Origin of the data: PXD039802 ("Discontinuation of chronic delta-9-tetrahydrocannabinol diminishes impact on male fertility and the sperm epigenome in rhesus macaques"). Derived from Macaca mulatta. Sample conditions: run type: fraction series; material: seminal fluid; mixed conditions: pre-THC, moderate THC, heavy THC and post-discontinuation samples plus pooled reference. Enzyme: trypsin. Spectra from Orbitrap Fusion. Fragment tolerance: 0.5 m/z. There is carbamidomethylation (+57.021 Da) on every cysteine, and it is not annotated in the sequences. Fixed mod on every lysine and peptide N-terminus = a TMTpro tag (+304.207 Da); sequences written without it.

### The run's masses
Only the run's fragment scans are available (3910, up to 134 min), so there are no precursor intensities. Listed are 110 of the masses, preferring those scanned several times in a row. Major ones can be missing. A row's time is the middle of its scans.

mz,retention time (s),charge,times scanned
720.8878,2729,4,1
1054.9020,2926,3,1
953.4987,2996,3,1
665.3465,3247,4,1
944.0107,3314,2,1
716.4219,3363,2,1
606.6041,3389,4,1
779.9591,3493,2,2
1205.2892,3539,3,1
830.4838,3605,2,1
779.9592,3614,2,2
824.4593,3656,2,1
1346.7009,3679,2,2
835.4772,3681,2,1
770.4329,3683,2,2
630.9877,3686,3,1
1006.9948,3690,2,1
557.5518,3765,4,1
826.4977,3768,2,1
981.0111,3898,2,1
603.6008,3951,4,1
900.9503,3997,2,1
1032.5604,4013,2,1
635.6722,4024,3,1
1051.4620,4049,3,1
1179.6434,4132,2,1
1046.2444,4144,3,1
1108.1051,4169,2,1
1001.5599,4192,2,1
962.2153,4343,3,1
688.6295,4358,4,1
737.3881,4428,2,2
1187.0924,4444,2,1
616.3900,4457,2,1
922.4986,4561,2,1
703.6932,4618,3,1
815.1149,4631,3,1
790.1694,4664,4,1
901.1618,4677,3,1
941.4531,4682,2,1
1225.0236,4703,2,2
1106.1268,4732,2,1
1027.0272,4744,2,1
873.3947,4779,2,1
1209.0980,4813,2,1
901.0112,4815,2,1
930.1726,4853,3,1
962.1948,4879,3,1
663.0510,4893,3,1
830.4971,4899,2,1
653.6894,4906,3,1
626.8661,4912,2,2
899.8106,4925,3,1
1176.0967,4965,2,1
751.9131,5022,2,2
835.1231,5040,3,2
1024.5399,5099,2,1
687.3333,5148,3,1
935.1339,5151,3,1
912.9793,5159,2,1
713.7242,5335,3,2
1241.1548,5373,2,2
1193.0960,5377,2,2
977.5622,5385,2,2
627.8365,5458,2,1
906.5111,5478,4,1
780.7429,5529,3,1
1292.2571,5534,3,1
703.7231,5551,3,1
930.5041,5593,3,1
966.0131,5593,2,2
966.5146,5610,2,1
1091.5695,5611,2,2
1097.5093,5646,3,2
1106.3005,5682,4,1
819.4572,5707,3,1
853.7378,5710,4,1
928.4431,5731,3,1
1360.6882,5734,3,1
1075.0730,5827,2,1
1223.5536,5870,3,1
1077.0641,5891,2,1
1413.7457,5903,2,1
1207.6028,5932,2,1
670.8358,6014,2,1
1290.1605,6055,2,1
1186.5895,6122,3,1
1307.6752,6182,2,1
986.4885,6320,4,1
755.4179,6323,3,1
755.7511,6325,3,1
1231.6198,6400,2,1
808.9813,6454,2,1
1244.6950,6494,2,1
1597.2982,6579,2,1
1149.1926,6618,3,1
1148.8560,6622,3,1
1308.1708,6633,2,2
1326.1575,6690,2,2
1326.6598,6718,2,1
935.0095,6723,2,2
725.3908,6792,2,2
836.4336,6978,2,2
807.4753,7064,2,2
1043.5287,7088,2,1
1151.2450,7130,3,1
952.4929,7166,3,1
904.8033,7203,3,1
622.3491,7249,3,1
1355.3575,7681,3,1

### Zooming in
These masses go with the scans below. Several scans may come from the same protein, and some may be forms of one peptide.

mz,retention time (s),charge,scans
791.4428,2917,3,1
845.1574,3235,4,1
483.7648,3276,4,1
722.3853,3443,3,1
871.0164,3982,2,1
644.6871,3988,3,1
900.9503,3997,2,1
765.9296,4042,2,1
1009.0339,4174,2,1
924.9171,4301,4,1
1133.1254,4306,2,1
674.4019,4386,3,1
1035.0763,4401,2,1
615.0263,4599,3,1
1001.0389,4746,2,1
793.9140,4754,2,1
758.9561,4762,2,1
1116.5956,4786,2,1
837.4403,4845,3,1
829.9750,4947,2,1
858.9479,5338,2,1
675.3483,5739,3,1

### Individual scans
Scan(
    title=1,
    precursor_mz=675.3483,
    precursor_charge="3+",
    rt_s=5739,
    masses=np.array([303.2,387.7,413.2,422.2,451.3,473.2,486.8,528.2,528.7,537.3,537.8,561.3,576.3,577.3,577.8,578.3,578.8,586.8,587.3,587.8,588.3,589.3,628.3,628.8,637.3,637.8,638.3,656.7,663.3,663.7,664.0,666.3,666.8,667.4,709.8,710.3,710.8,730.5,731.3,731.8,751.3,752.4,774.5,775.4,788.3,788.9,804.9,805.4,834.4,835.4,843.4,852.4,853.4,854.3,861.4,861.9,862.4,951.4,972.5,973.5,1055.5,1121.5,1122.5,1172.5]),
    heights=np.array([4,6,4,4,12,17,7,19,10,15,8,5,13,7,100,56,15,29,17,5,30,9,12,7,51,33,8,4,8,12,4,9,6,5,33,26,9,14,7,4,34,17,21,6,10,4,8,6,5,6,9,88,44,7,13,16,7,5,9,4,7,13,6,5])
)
First choice: FDYIETVTYDGIQR, firm
Protein: Low-density lipoprotein receptor-related protein 2 (LRP2, A0A5F8ALS4)
Matched peaks:
- 577.8: b7-18^2+
- 852.4: y7
- 637.3: b8^2+
- 853.4: y7 isotope
- 751.3: y6
- 709.8: b9-18^2+
- 588.3: y5
- 586.8: b7^2+
- 752.4: y6 isotope
- 473.2: y4
- 861.9: b12^2+
- 537.3: b6^2+
- 730.5: b3
- 628.3: b8-18^2+
- 972.5: b5
- 843.4: b4
- 589.3: y5 isotope
- 804.9: b11^2+
- 1055.5: b6-18
- 731.3: b3 isotope
- 835.4: y7-17
- 1172.5: b7
- 951.4: y8
- 834.4: y7-18
- 973.5: b5 isotope
- 303.2: y2

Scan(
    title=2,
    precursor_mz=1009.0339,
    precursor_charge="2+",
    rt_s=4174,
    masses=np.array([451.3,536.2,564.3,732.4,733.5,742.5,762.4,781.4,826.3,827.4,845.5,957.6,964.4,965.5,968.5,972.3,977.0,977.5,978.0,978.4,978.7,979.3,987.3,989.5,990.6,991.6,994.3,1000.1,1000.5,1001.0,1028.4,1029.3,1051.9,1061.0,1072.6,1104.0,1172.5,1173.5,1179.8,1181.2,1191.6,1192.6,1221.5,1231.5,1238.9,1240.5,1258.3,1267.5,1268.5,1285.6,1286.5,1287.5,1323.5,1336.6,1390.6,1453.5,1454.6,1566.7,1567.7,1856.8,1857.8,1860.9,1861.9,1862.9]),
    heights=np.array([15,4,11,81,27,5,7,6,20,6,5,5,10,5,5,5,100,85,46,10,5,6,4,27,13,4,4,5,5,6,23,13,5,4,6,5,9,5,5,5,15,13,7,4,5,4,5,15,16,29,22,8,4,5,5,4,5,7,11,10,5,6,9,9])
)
First choice: CVM[Oxidation]DSDGSIPALK, firm
Protein: ADAM metallopeptidase domain 7 (ADAM7, A0A5K1VF20)
Matched peaks:
- 732.4: y4
- 1285.6: b9
- 733.5: y4 isotope
- 989.5: y7
- 1028.4: b6
- 1286.5: b9 isotope
- 826.3: b4
- 1268.5: b9-17
- 451.3: y1
- 1191.6: y9
- 1267.5: b9-18
- 1029.3: b6 isotope
- 1192.6: y9 isotope
- 990.6: y7 isotope
- 564.3: b2 or y2
- 1172.5: b8
- 1566.7: b12
- 827.4: b4 isotope
- 1173.5: b8 isotope
- 845.5: y5
- 1000.1: precursor-18^2+
- 536.2: a2

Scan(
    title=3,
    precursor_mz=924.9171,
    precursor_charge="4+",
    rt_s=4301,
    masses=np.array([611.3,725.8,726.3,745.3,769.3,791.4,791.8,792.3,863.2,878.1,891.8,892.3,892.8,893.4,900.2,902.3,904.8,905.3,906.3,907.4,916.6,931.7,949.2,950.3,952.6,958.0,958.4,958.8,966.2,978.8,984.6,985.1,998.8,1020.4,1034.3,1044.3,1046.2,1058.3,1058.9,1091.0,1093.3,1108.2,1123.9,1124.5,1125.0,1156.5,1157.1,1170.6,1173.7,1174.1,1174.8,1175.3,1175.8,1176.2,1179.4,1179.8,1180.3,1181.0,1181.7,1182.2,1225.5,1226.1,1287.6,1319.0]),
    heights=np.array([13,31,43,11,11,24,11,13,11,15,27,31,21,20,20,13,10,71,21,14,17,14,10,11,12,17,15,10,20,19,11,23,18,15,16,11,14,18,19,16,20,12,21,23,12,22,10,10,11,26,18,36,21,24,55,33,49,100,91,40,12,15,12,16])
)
First choice: AWLCDRDNDCGDMSDEKDCPTQPFR, firm
Protein: Low-density lipoprotein receptor-related protein 2 (LRP2, A0A5F8ALS4)
Matched peaks:
- 1181.7: y17^2+
- 905.3: y7
- 726.3: b9^2+
- 891.8: b12^2+
- 906.3: y7 isotope
- 1123.9: y16^2+
- 1058.3: b15^2+
- 1020.4: y8
- 611.3: b7^2+
- 950.3: b5
- 1044.3: y15^2+
- 745.3: y6

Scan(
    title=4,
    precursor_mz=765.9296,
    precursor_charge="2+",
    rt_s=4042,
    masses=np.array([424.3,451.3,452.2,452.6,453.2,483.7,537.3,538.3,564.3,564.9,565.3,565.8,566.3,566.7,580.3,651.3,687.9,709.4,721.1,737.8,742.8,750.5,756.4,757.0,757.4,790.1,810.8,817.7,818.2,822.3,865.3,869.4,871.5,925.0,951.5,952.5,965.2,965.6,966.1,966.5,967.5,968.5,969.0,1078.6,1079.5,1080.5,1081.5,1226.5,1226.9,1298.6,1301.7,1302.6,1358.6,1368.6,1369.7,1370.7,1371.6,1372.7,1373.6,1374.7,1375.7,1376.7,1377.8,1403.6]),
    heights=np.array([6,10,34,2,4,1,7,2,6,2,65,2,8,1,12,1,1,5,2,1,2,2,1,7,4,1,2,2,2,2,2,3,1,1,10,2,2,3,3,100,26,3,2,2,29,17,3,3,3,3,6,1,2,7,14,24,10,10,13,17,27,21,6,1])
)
First choice: FLPCEEK, firm
Protein: ADAM metallopeptidase domain 7 (ADAM7, A0A5K1VF20)
Matched peaks:
- 966.5: y5
- 565.3: b2
- 452.2: b1
- 1079.5: y6
- 967.5: y5 isotope
- 1080.5: b6
- 580.3: y2
- 951.5: b5
- 451.3: y1
- 537.3: a2
- 757.0: precursor-18^2+
- 424.3: a1
- 709.4: y3
- 1081.5: b6 isotope
- 869.4: y4
- 822.3: b4
- 952.5: b5 isotope

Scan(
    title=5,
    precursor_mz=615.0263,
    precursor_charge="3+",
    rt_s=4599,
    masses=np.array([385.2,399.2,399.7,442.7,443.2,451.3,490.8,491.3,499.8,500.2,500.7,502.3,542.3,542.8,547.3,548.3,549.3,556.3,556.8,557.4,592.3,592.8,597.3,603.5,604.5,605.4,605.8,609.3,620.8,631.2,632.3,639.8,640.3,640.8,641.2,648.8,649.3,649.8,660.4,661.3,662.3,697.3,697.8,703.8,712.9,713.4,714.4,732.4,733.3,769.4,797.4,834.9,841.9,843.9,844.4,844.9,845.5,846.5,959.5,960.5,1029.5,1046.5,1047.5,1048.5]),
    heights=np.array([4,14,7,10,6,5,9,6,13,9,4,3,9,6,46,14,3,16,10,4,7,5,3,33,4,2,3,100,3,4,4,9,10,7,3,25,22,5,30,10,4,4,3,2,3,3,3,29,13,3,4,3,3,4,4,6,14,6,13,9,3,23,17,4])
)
First choice: IELHSNIETTLLR, firm
Protein: ADAM metallopeptidase domain 7 (ADAM7, A0A5K1VF20)
Matched peaks:
- 609.3: precursor-18^3+
- 547.3: b2
- 603.5: y5
- 660.4: b3
- 732.4: y6
- 648.8: y11^2+
- 1046.5: y9
- 1047.5: y9 isotope
- 556.3: b7^2+
- 399.2: b4^2+
- 845.5: y7
- 548.3: b2 isotope
- 499.8: b6^2+
- 733.3: y6 isotope
- 959.5: y8
- 661.3: b3 isotope
- 442.7: b5^2+
- 639.8: y11-18^2+
- 490.8: b6-18^2+
- 960.5: y8 isotope
- 592.3: y10^2+
- 846.5: y7 isotope
- 604.5: y5 isotope
- 797.4: b4
- 834.9: b12^2+
- 620.8: b8^2+
- 502.3: y4

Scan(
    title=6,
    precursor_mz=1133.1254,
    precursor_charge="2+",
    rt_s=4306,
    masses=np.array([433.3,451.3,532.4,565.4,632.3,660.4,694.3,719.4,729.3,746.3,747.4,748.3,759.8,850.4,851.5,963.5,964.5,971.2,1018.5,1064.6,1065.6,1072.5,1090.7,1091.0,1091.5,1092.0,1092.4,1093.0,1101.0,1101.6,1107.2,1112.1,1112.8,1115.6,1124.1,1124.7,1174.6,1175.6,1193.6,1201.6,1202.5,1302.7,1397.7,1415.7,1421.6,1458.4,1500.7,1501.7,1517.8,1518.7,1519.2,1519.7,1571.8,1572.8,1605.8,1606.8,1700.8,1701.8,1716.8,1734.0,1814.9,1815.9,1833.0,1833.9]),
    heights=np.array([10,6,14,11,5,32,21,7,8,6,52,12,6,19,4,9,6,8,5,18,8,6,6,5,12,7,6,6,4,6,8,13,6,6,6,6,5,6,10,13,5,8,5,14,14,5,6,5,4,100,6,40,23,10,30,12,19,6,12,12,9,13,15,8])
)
First choice: QVQSPPMETLGVENK, firm
Protein: ADAM metallopeptidase domain 7 (ADAM7, A0A5K1VF20)
Matched peaks:
- 1518.7: y11
- 747.4: b4
- 660.4: b3
- 1605.8: y12
- 1571.8: b12
- 694.3: y3
- 1700.8: b13
- 850.4: y5
- 1064.6: y7
- 1833.0: y14
- 1415.7: b10
- 1421.6: y10
- 532.4: b2
- 1201.6: b8
- 1815.9: y14-17
- 748.3: b4 isotope
- 1734.0: y13
- 1606.8: y12 isotope
- 1716.8: y13-17
- 565.4: y2
- 1572.8: b12 isotope
- 433.3: b1
- 1193.6: y8
- 963.5: y6
- 1814.9: b14
- 1833.9: y14 isotope
- 729.3: b4-18
- 1065.6: y7 isotope
- 1302.7: b9
- 719.4: a4
- 451.3: y1
- 1701.8: b13 isotope
- 1072.5: b7
- 1124.1: precursor-18^2+
- 1175.6: y8-18
- 759.8: y11^2+
- 964.5: y6 isotope
- 1397.7: b10-18
- 632.3: a3
- 1202.5: b8 isotope
- 851.5: y5 isotope

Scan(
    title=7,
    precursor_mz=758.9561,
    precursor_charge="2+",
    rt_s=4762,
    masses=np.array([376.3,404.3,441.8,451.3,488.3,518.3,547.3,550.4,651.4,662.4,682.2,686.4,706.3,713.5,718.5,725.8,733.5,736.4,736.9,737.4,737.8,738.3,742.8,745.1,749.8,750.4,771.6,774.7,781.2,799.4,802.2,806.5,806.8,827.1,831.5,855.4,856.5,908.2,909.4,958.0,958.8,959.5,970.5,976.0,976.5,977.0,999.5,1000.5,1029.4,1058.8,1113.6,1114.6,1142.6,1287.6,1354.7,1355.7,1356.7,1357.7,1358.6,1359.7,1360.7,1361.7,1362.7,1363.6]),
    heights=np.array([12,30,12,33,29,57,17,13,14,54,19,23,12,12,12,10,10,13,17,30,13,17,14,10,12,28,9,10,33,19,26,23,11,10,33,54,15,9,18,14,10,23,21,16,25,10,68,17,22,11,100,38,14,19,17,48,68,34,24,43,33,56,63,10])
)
First choice: VNPALTELSLR, firm
Protein: Ribonuclease inhibitor (LOC720791, F7CA88)
Matched peaks:
- 1113.6: y10
- 999.5: y9
- 518.3: b2
- 1114.6: y10 isotope
- 831.5: y7
- 404.3: b1
- 488.3: y4
- 686.4: b4
- 1029.4: b7
- 799.4: b5
- 1000.5: y9 isotope
- 1142.6: b8
- 749.8: precursor-18^2+
- 376.3: a1

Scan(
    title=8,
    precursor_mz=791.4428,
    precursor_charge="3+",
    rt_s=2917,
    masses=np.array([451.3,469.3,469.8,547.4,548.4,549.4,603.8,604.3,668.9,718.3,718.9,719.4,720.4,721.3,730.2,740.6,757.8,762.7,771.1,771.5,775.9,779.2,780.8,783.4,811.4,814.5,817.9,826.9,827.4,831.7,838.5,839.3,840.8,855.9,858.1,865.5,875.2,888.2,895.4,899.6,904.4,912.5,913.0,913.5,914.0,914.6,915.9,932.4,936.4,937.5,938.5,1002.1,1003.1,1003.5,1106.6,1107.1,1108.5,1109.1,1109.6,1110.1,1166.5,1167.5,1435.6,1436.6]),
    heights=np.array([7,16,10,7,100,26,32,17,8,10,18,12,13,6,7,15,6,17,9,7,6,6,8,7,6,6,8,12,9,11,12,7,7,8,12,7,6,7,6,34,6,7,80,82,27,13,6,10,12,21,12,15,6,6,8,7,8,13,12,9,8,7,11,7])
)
First choice: KTVPGDTESEGDPK, firm
Protein: ADAM metallopeptidase domain 7 (ADAM7, A0A5K1VF20)
Matched peaks:
- 548.4: y2
- 913.5: b12^2+
- 603.8: b6^2+
- 549.4: y2 isotope
- 937.5: b3
- 762.7: b9^2+
- 469.3: b3^2+
- 720.4: y4
- 936.4: y6
- 719.4: b8^2+
- 826.9: b10^2+
- 938.5: b3 isotope
- 838.5: b2
- 1435.6: y11
- 718.3: y11^2+
- 855.9: b11^2+
- 1166.5: y8
- 1436.6: y11 isotope
- 1167.5: y8 isotope
- 451.3: y1
- 721.3: y4 isotope

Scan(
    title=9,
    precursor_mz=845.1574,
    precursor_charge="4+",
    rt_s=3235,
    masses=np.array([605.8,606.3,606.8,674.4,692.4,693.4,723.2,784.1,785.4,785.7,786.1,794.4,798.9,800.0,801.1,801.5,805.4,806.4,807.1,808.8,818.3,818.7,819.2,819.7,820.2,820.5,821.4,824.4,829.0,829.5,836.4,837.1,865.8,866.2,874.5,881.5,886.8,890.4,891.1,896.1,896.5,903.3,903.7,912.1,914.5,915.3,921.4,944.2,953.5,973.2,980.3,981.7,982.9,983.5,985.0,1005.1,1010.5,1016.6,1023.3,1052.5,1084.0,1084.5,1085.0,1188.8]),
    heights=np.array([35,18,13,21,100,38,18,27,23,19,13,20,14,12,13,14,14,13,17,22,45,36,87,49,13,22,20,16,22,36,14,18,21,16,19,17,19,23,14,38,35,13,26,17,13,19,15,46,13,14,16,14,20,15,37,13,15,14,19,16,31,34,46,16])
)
First choice: M[Oxidation]AHQLGHNLGMQHDEFPCTCPSGK selected as M+1, speculative; or MAHQLGHNLGM[Oxidation]QHDEFPCTCPSGK selected as M+1, speculative
Protein: ADAM metallopeptidase domain 7 (ADAM7, A0A5K1VF20), if the peptide is right
Matched peaks (best match):
- 692.4: y4
- 819.7: b12^2+
- 1085.0: y16^2+
- 693.4: y4 isotope
- 896.1: b20^3+
- 605.8: y8^2+ or b8^2+
- 1084.0: b16^2+
- 1010.5: b15^2+
- 953.5: y6

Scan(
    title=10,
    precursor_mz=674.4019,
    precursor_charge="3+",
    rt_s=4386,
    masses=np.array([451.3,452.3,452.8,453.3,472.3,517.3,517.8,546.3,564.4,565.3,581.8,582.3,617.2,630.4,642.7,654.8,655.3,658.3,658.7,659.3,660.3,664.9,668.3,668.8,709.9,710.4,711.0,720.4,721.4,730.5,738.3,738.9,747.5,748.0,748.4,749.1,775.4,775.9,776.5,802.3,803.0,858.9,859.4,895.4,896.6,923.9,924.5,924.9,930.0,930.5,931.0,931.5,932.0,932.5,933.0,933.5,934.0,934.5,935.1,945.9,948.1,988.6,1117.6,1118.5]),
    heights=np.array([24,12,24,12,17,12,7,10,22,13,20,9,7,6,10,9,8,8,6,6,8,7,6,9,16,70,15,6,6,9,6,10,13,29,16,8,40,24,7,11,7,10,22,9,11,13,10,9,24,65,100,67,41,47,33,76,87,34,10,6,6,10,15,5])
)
First choice: LQALEEEKPSLR, good
Protein: Ribonuclease inhibitor (LOC720791, F7CA88)
Matched peaks:
- 775.4: b8^2+
- 452.8: y5^2+
- 859.4: b5
- 581.8: y7^2+
- 472.3: y4
- 1117.6: b7
- 923.9: b11^2+
- 517.3: y6^2+
- 802.3: y11^2+
- 988.6: b6
- 546.3: b2
- 738.9: y10^2+
- 730.5: b4
- 617.2: b3
- 1118.5: b7 isotope

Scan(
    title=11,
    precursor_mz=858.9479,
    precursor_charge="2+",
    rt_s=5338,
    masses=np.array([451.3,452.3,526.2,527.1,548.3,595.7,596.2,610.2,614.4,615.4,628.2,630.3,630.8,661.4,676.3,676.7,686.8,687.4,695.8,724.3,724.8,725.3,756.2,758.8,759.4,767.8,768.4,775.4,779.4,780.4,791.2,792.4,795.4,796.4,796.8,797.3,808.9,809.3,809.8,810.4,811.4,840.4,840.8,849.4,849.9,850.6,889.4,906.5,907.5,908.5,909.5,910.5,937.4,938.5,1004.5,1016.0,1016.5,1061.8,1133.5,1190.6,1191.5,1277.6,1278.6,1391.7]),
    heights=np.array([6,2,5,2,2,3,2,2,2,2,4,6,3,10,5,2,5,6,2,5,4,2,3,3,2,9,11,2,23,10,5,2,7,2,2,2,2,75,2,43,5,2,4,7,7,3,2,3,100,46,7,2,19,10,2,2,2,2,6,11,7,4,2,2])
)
First choice: CTWGPSESGK, firm
Protein: non-specific serine/threonine protein kinase (EGK_20041, G7N128)
Matched peaks:
- 809.3: b4
- 908.5: y6
- 909.5: y6 isotope
- 849.9: precursor-18^2+
- 451.3: y1
- 1133.5: y8-18
- 791.2: b4-18
- 906.5: b5
- 452.3: y1 isotope
- 792.4: b4-18 isotope

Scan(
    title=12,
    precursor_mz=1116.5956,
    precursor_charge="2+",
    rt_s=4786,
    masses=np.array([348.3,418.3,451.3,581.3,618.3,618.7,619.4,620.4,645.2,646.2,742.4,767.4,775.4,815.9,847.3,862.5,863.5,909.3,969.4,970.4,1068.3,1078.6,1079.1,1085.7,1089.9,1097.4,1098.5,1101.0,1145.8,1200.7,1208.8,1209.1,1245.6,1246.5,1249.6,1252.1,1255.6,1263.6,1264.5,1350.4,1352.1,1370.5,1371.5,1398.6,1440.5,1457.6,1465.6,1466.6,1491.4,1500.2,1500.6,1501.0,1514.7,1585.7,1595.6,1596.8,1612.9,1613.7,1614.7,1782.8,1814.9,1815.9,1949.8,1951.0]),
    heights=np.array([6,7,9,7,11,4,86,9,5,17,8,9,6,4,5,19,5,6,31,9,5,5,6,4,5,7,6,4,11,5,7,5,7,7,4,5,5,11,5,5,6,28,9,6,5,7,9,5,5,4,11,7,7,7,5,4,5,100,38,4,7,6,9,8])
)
First choice: LYWSDQGTDSGVPAK, firm
Protein: Low-density lipoprotein receptor-related protein 2 (LRP2, A0A5F8ALS4)
Matched peaks:
- 1613.7: b12
- 619.4: y3
- 1614.7: b12 isotope
- 969.4: b5
- 1370.5: b9
- 862.5: y6
- 1263.6: y10
- 767.4: b3
- 1465.6: y12
- 970.4: b5 isotope
- 620.4: y3 isotope
- 451.3: y1
- 1371.5: b9 isotope
- 1246.5: y10-17
- 1814.9: y14
- 581.3: b2
- 1097.4: b6
- 1514.7: b11
- 1585.7: a12
- 418.3: b1
- 1245.6: y10-18
- 1457.6: b10
- 1815.9: y14 isotope
- 1098.5: b6 isotope
- 775.4: y5
- 1595.6: b12-18
- 1264.5: y10 isotope
- 1078.6: y8
- 1255.6: b8
- 1466.6: y12 isotope
- 863.5: y6 isotope

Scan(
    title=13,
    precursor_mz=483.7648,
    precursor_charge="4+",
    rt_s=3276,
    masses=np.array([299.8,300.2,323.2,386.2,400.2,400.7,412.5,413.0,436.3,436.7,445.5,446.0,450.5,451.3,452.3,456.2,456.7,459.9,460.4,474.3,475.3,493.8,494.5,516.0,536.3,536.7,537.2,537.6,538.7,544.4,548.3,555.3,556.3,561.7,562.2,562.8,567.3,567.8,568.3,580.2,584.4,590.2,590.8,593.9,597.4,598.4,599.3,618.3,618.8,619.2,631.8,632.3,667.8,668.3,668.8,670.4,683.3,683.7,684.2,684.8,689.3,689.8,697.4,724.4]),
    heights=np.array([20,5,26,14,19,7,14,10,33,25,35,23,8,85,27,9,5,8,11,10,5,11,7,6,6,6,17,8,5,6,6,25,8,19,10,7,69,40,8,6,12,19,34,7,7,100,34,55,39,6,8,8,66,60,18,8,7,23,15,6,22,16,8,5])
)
First choice: YSDEGEHLVFK, firm
Protein: ADAM metallopeptidase domain 7 (ADAM7, A0A5K1VF20)
Matched peaks:
- 598.4: y2
- 451.3: y1
- 567.3: y7^2+
- 667.8: b9^2+
- 618.3: b8^2+
- 599.3: y2 isotope
- 452.3: y1 isotope
- 555.3: b2
- 689.3: y9^2+
- 561.7: b7^2+
- 537.2: b2-18
- 474.3: y5^2+
- 670.4: b3
- 631.8: y8^2+
- 556.3: b2 isotope
- 697.4: y3

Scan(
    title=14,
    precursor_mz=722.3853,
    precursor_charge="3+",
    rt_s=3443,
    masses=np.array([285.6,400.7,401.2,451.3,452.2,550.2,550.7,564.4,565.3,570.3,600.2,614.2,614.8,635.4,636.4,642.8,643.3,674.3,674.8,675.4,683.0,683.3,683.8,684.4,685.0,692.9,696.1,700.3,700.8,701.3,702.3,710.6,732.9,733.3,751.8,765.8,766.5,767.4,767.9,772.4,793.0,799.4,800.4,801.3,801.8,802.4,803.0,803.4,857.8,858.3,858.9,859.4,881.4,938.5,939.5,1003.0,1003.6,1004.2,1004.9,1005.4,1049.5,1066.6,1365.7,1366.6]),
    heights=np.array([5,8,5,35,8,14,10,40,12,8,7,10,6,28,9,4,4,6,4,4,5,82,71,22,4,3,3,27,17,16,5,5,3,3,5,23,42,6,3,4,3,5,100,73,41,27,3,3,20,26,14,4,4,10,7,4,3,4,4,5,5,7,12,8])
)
First choice: AGHMVPSDQGDMALK, firm
Protein: Carboxypeptidase (SCPEP1, H9ZBZ0)
Matched peaks:
- 800.4: b5
- 683.3: y10^2+
- 766.5: y4
- 801.8: b13^2+
- 564.4: y2
- 451.3: y1
- 635.4: y3
- 700.3: b11^2+
- 765.8: b12^2+
- 857.8: b14^2+
- 550.2: b8^2+
- 1365.7: y10
- 565.3: y2 isotope
- 614.2: b9^2+
- 938.5: y6
- 636.4: y3 isotope
- 1366.6: y10 isotope
- 400.7: b5^2+
- 570.3: b3
- 452.2: y1 isotope
- 1066.6: y7
- 939.5: y6 isotope
- 674.3: y10-18^2+
- 767.4: y4 isotope
- 285.6: b3^2+
- 1049.5: y7-17
- 642.8: b10^2+
- 881.4: y5
- 772.4: a5
- 732.9: y11^2+

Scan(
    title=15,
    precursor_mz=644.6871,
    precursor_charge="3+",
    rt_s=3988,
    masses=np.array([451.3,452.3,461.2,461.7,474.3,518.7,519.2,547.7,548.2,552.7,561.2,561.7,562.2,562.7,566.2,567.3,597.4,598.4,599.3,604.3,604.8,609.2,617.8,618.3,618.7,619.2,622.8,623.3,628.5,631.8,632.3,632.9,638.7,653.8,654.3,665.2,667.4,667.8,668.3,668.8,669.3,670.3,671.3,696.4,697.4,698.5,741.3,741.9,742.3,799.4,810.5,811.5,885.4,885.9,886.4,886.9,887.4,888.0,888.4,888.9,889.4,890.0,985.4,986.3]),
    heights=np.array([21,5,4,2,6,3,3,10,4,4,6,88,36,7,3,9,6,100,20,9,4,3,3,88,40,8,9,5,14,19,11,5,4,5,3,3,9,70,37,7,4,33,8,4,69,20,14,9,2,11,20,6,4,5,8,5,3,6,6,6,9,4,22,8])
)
The same neutral mass as scan 13, in a different charge state, but 12 min later. Recurring here: scan 13's b8^2+, b9^2+, y1, y2, y3, y5^2+, y7^2+ and y8^2+.
First choice: YSDEGEHLVFK, firm
Protein: ADAM metallopeptidase domain 7 (ADAM7, A0A5K1VF20)
Matched peaks:
- 598.4: y2
- 618.3: b8^2+
- 561.7: b7^2+
- 667.8: b9^2+
- 697.4: y3
- 670.3: b3
- 985.4: b6
- 451.3: y1
- 698.5: y3 isotope
- 599.3: y2 isotope
- 810.5: y4
- 631.8: y8^2+
- 741.3: b10^2+
- 799.4: b4
- 567.3: y7^2+
- 622.8: y8-18^2+
- 986.3: b6 isotope
- 671.3: b3 isotope
- 474.3: y5^2+
- 811.5: y4 isotope
- 452.3: y1 isotope

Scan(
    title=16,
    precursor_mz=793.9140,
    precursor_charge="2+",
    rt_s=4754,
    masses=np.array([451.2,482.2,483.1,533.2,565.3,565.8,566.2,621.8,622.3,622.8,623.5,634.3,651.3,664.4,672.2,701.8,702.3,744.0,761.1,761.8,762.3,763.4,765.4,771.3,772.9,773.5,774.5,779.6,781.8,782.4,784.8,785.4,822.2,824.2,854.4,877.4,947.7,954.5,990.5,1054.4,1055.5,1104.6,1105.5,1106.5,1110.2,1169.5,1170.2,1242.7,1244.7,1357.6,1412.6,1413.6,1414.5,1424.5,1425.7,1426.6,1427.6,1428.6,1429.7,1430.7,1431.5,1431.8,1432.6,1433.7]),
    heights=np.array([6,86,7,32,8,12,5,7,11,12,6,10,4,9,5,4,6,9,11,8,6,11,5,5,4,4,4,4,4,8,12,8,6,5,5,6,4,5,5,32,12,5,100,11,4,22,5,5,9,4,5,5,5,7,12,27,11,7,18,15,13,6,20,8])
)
First choice: IDMVNLDGSYR, firm
Protein: Low-density lipoprotein receptor-related protein 2 (LRP2, A0A5F8ALS4)
Matched peaks:
- 1105.5: b7
- 482.2: y4
- 1054.4: y9
- 533.2: b2
- 1169.5: y10
- 1055.5: y9 isotope
- 784.8: precursor-18^2+
- 1106.5: b7 isotope
- 763.4: b4
- 664.4: b3
- 483.1: y4 isotope
- 877.4: b5
- 1412.6: b10
- 824.2: y7
- 990.5: b6
- 1413.6: b10 isotope

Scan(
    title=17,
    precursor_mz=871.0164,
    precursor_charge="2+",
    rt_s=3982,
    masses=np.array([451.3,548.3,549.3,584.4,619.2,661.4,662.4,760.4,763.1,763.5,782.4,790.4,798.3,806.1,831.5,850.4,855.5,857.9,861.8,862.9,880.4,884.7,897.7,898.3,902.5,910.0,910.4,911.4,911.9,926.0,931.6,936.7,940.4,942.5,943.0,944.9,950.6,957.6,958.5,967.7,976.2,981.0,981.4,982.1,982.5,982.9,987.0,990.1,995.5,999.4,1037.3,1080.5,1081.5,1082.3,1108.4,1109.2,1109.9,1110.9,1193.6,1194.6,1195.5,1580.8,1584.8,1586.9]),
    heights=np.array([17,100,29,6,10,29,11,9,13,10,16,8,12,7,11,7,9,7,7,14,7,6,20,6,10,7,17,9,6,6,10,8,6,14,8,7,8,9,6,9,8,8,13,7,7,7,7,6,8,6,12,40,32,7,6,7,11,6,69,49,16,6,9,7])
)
First choice: GGAEYQAVLPK, good
Protein: Arylsulfatase G (ARSG, A0A5F8AP22)
Matched peaks:
- 548.3: y2
- 1193.6: b9
- 1194.6: b9 isotope
- 1080.5: b8
- 1081.5: b8 isotope
- 661.4: y3
- 549.3: y2 isotope
- 910.4: b6
- 451.3: y1
- 782.4: b5
- 862.9: precursor-17^2+
- 942.5: y6-17
- 981.4: b7
- 831.5: y5
- 662.4: y3 isotope
- 619.2: b4
- 760.4: y4
- 911.4: b6 isotope

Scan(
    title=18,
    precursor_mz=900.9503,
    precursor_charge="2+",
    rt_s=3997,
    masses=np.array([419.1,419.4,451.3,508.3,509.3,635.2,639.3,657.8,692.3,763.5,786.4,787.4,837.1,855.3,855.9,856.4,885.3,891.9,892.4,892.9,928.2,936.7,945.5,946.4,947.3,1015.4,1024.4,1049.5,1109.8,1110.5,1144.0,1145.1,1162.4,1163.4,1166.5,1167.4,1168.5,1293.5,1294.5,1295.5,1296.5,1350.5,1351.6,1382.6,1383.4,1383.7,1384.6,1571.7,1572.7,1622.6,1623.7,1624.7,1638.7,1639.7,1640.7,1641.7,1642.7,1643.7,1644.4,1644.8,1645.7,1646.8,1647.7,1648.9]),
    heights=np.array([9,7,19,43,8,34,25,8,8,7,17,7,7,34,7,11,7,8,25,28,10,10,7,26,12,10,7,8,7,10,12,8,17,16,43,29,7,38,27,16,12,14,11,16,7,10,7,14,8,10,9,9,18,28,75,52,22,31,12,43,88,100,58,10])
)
First choice: NSEGYCFMGK, firm
Protein: ADAM metallopeptidase domain 7 (ADAM7, A0A5K1VF20)
Matched peaks:
- 1166.5: y7
- 508.3: y2
- 1293.5: b8
- 635.2: b3
- 855.3: b5
- 1167.4: y7 isotope
- 892.9: precursor-17^2+
- 1294.5: b8 isotope
- 946.4: y5
- 639.3: y3
- 451.3: y1
- 786.4: y4
- 1162.4: b7
- 1382.6: y9
- 1350.5: b9
- 947.3: y5 isotope
- 1351.6: b9 isotope
- 1015.4: b6
- 419.1: b1
- 891.9: precursor-18^2+
- 509.3: y2 isotope
- 692.3: b4
- 787.4: y4 isotope
- 1383.4: y9 isotope

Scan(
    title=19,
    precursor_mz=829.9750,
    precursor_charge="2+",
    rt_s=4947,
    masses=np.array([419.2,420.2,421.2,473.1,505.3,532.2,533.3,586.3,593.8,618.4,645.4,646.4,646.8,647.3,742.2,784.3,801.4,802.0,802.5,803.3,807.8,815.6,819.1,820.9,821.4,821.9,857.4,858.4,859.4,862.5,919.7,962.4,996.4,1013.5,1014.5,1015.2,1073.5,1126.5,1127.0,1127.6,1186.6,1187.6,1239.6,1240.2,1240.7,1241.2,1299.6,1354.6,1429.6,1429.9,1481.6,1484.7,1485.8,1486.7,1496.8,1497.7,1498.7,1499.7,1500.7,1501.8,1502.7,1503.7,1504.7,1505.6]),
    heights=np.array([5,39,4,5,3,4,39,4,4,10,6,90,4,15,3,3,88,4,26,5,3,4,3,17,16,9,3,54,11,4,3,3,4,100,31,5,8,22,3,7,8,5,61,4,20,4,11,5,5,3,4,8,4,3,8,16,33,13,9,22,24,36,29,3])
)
First choice: DLLPDTNIIANR, firm
Protein: ADAM metallopeptidase domain 7 (ADAM7, A0A5K1VF20)
Matched peaks:
- 1013.5: y9
- 646.4: b3
- 801.4: y7
- 1239.6: y11
- 858.4: b5
- 533.3: b2
- 420.2: b1
- 1014.5: y9 isotope
- 1126.5: y10
- 820.9: precursor-18^2+
- 1299.6: b9
- 859.4: b5 isotope
- 618.4: a3
- 1484.7: b11
- 1073.5: b7
- 1186.6: b8
- 1187.6: b8 isotope
- 473.1: y4
- 1485.8: b11 isotope
- 996.4: y9-17
- 586.3: y5
- 421.2: b1 isotope
- 505.3: a2
- 784.3: y7-17

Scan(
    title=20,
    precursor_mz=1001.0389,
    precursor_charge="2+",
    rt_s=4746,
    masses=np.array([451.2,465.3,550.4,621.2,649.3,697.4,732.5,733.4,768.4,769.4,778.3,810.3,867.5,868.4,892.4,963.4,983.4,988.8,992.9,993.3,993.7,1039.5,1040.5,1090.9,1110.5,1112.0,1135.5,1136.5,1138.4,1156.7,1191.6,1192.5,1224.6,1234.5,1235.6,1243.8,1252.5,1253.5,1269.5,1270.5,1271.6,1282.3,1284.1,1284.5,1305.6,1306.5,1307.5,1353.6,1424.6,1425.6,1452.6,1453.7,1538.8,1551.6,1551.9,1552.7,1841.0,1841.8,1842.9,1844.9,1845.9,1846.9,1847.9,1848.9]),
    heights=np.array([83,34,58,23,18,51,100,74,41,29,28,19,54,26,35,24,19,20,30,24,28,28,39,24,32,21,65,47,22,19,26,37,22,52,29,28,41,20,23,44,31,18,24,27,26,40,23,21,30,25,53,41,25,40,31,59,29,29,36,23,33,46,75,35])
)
Against scan 2, the neutral mass is about 15.99 Da lighter. Shared peaks include scan 2's y1, y4 and y9. Shifted by that mass: scan 2's b4 to 810.3, b9 to 1269.5.
First choice: CVMDSDGSIPALK, good
Protein: ADAM metallopeptidase domain 7 (ADAM7, A0A5K1VF20)
Matched peaks:
- 732.5: y4
- 451.2: y1
- 1306.5: y10
- 465.3: b1
- 1191.6: y9
- 1269.5: b9
- 1307.5: y10 isotope
- 1138.4: b8-18
- 810.3: b4

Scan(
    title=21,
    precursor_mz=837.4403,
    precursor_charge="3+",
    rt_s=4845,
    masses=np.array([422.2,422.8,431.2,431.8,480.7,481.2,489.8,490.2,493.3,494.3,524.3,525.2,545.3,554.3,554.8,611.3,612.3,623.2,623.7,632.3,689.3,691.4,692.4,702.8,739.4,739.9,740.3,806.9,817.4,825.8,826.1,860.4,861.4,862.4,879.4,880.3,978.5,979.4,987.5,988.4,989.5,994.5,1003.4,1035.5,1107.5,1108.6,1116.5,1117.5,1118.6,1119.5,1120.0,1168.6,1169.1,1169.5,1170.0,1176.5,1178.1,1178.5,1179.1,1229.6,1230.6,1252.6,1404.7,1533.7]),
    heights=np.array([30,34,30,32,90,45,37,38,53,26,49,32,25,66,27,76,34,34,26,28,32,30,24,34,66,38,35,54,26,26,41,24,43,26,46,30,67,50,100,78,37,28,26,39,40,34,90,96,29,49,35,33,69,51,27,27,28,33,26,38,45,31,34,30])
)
First choice: STPTSTVESSLEFTQSHLVR, firm
Protein: Carboxypeptidase (SCPEP1, H9ZBZ0)
Matched peaks:
- 987.5: y8
- 1116.5: y9
- 988.4: y8 isotope
- 611.3: y5
- 1169.1: b19^2+
- 978.5: b7
- 739.4: y6
- 493.3: b2
- 979.4: b7 isotope
- 524.3: y4
- 1119.5: b18^2+
- 879.4: b6
- 861.4: b6-18
- 1107.5: b8
- 1229.6: y10
- 702.8: y12^2+
- 1108.6: b8 isotope
- 612.3: y5 isotope
- 880.3: b6 isotope
- 691.4: b4
- 632.3: b10-18^2+
- 1176.5: b9-18
- 862.4: b6-18 isotope

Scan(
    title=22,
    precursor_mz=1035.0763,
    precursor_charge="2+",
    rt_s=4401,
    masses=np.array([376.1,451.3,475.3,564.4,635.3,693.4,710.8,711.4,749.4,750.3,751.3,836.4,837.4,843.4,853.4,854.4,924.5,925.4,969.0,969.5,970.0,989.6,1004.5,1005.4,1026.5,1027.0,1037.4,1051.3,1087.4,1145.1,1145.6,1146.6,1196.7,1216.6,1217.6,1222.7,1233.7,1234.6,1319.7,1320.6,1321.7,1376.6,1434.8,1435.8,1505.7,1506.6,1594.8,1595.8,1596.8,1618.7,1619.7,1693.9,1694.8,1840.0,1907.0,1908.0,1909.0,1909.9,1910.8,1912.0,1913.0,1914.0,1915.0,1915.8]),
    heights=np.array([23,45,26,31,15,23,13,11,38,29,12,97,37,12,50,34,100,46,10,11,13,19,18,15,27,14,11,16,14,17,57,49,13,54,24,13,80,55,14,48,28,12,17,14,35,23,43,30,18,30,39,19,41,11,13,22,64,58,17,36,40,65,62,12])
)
First choice: AVCNSPVIACELK, firm
Protein: Inactive ribonuclease-like protein 10 (RNASE10, F6T0X8)
Matched peaks:
- 924.5: y5
- 836.4: b5
- 1233.7: y8
- 1145.6: b8
- 1234.6: y8 isotope
- 1216.6: b9
- 853.4: y4
- 1146.6: b8 isotope
- 1320.6: y9
- 925.4: y5 isotope
- 451.3: y1
- 1594.8: y11
- 749.4: b4
- 837.4: b5 isotope
- 1505.7: b11
- 854.4: y4 isotope
- 564.4: y2
- 1618.7: b12
- 1595.8: y11 isotope
- 1321.7: y9 isotope
- 475.3: b2
- 1217.6: b9 isotope
- 376.1: b1
- 1506.6: b11 isotope
- 693.4: y3
- 1693.9: y12
- 1434.8: y10
- 635.3: b3
- 1027.0: precursor-17^2+
- 1435.8: y10 isotope
- 1376.6: b10
- 1037.4: y6

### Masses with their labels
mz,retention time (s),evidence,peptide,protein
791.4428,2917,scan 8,KTVPGDTESEGDPK,ADAM7
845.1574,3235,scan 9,M[Oxidation]AHQLGHNLGMQHDEFPCTCPSGK selected as M+1 (only a guess),"ADAM7, if the peptide is right"
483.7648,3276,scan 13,YSDEGEHLVFK,ADAM7
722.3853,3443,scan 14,AGHMVPSDQGDMALK,SCPEP1
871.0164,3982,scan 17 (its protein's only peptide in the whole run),GGAEYQAVLPK,ARSG (rests on one peptide)
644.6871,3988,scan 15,YSDEGEHLVFK,ADAM7
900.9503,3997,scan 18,NSEGYCFMGK,ADAM7
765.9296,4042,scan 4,FLPCEEK,ADAM7
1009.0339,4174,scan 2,CVM[Oxidation]DSDGSIPALK,ADAM7
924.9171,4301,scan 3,AWLCDRDNDCGDMSDEKDCPTQPFR,LRP2
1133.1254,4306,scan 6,QVQSPPMETLGVENK,ADAM7
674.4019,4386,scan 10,LQALEEEKPSLR,Ribonuclease inhibitor (F7CA88)
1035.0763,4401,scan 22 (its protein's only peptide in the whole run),AVCNSPVIACELK,RNASE10 (rests on one peptide)
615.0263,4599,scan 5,IELHSNIETTLLR,ADAM7
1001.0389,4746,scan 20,CVMDSDGSIPALK,ADAM7
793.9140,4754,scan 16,IDMVNLDGSYR,LRP2
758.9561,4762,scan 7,VNPALTELSLR,Ribonuclease inhibitor (F7CA88)
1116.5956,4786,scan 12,LYWSDQGTDSGVPAK,LRP2
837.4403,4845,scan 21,STPTSTVESSLEFTQSHLVR,SCPEP1
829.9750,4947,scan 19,DLLPDTNIIANR,ADAM7
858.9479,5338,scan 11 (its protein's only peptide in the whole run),CTWGPSESGK,non-specific serine/threonine protein kinase (G7N128) (rests on one peptide)
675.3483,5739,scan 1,FDYIETVTYDGIQR,LRP2

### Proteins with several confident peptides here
- Scans 1, 3, 12 and 16: 4 peptides of Low-density lipoprotein receptor-related protein 2 (LRP2, A0A5F8ALS4). These scans cover residues 491-501, 578-591, 1287-1311 and 1890-1904 of its 4660 residues.
- Scans 2, 4, 5, 6, 8, 13, 15, 18, 19 and 20: 8 peptides of ADAM metallopeptidase domain 7 (ADAM7, A0A5K1VF20). These scans cover residues 147-157, 178-191, 258-270, 321-332, 357-369, 494-503, 546-552 and 700-714 of its 776 residues. Scan 9 may belong here too.
- Scans 7 and 10: 2 peptides of Ribonuclease inhibitor (LOC720791, F7CA88). These scans cover residues 49-59 and 442-453 of its 456 residues.
- Scans 14 and 21: 2 peptides of Carboxypeptidase (SCPEP1, H9ZBZ0). These scans cover residues 276-295 and 429-443 of its 452 residues.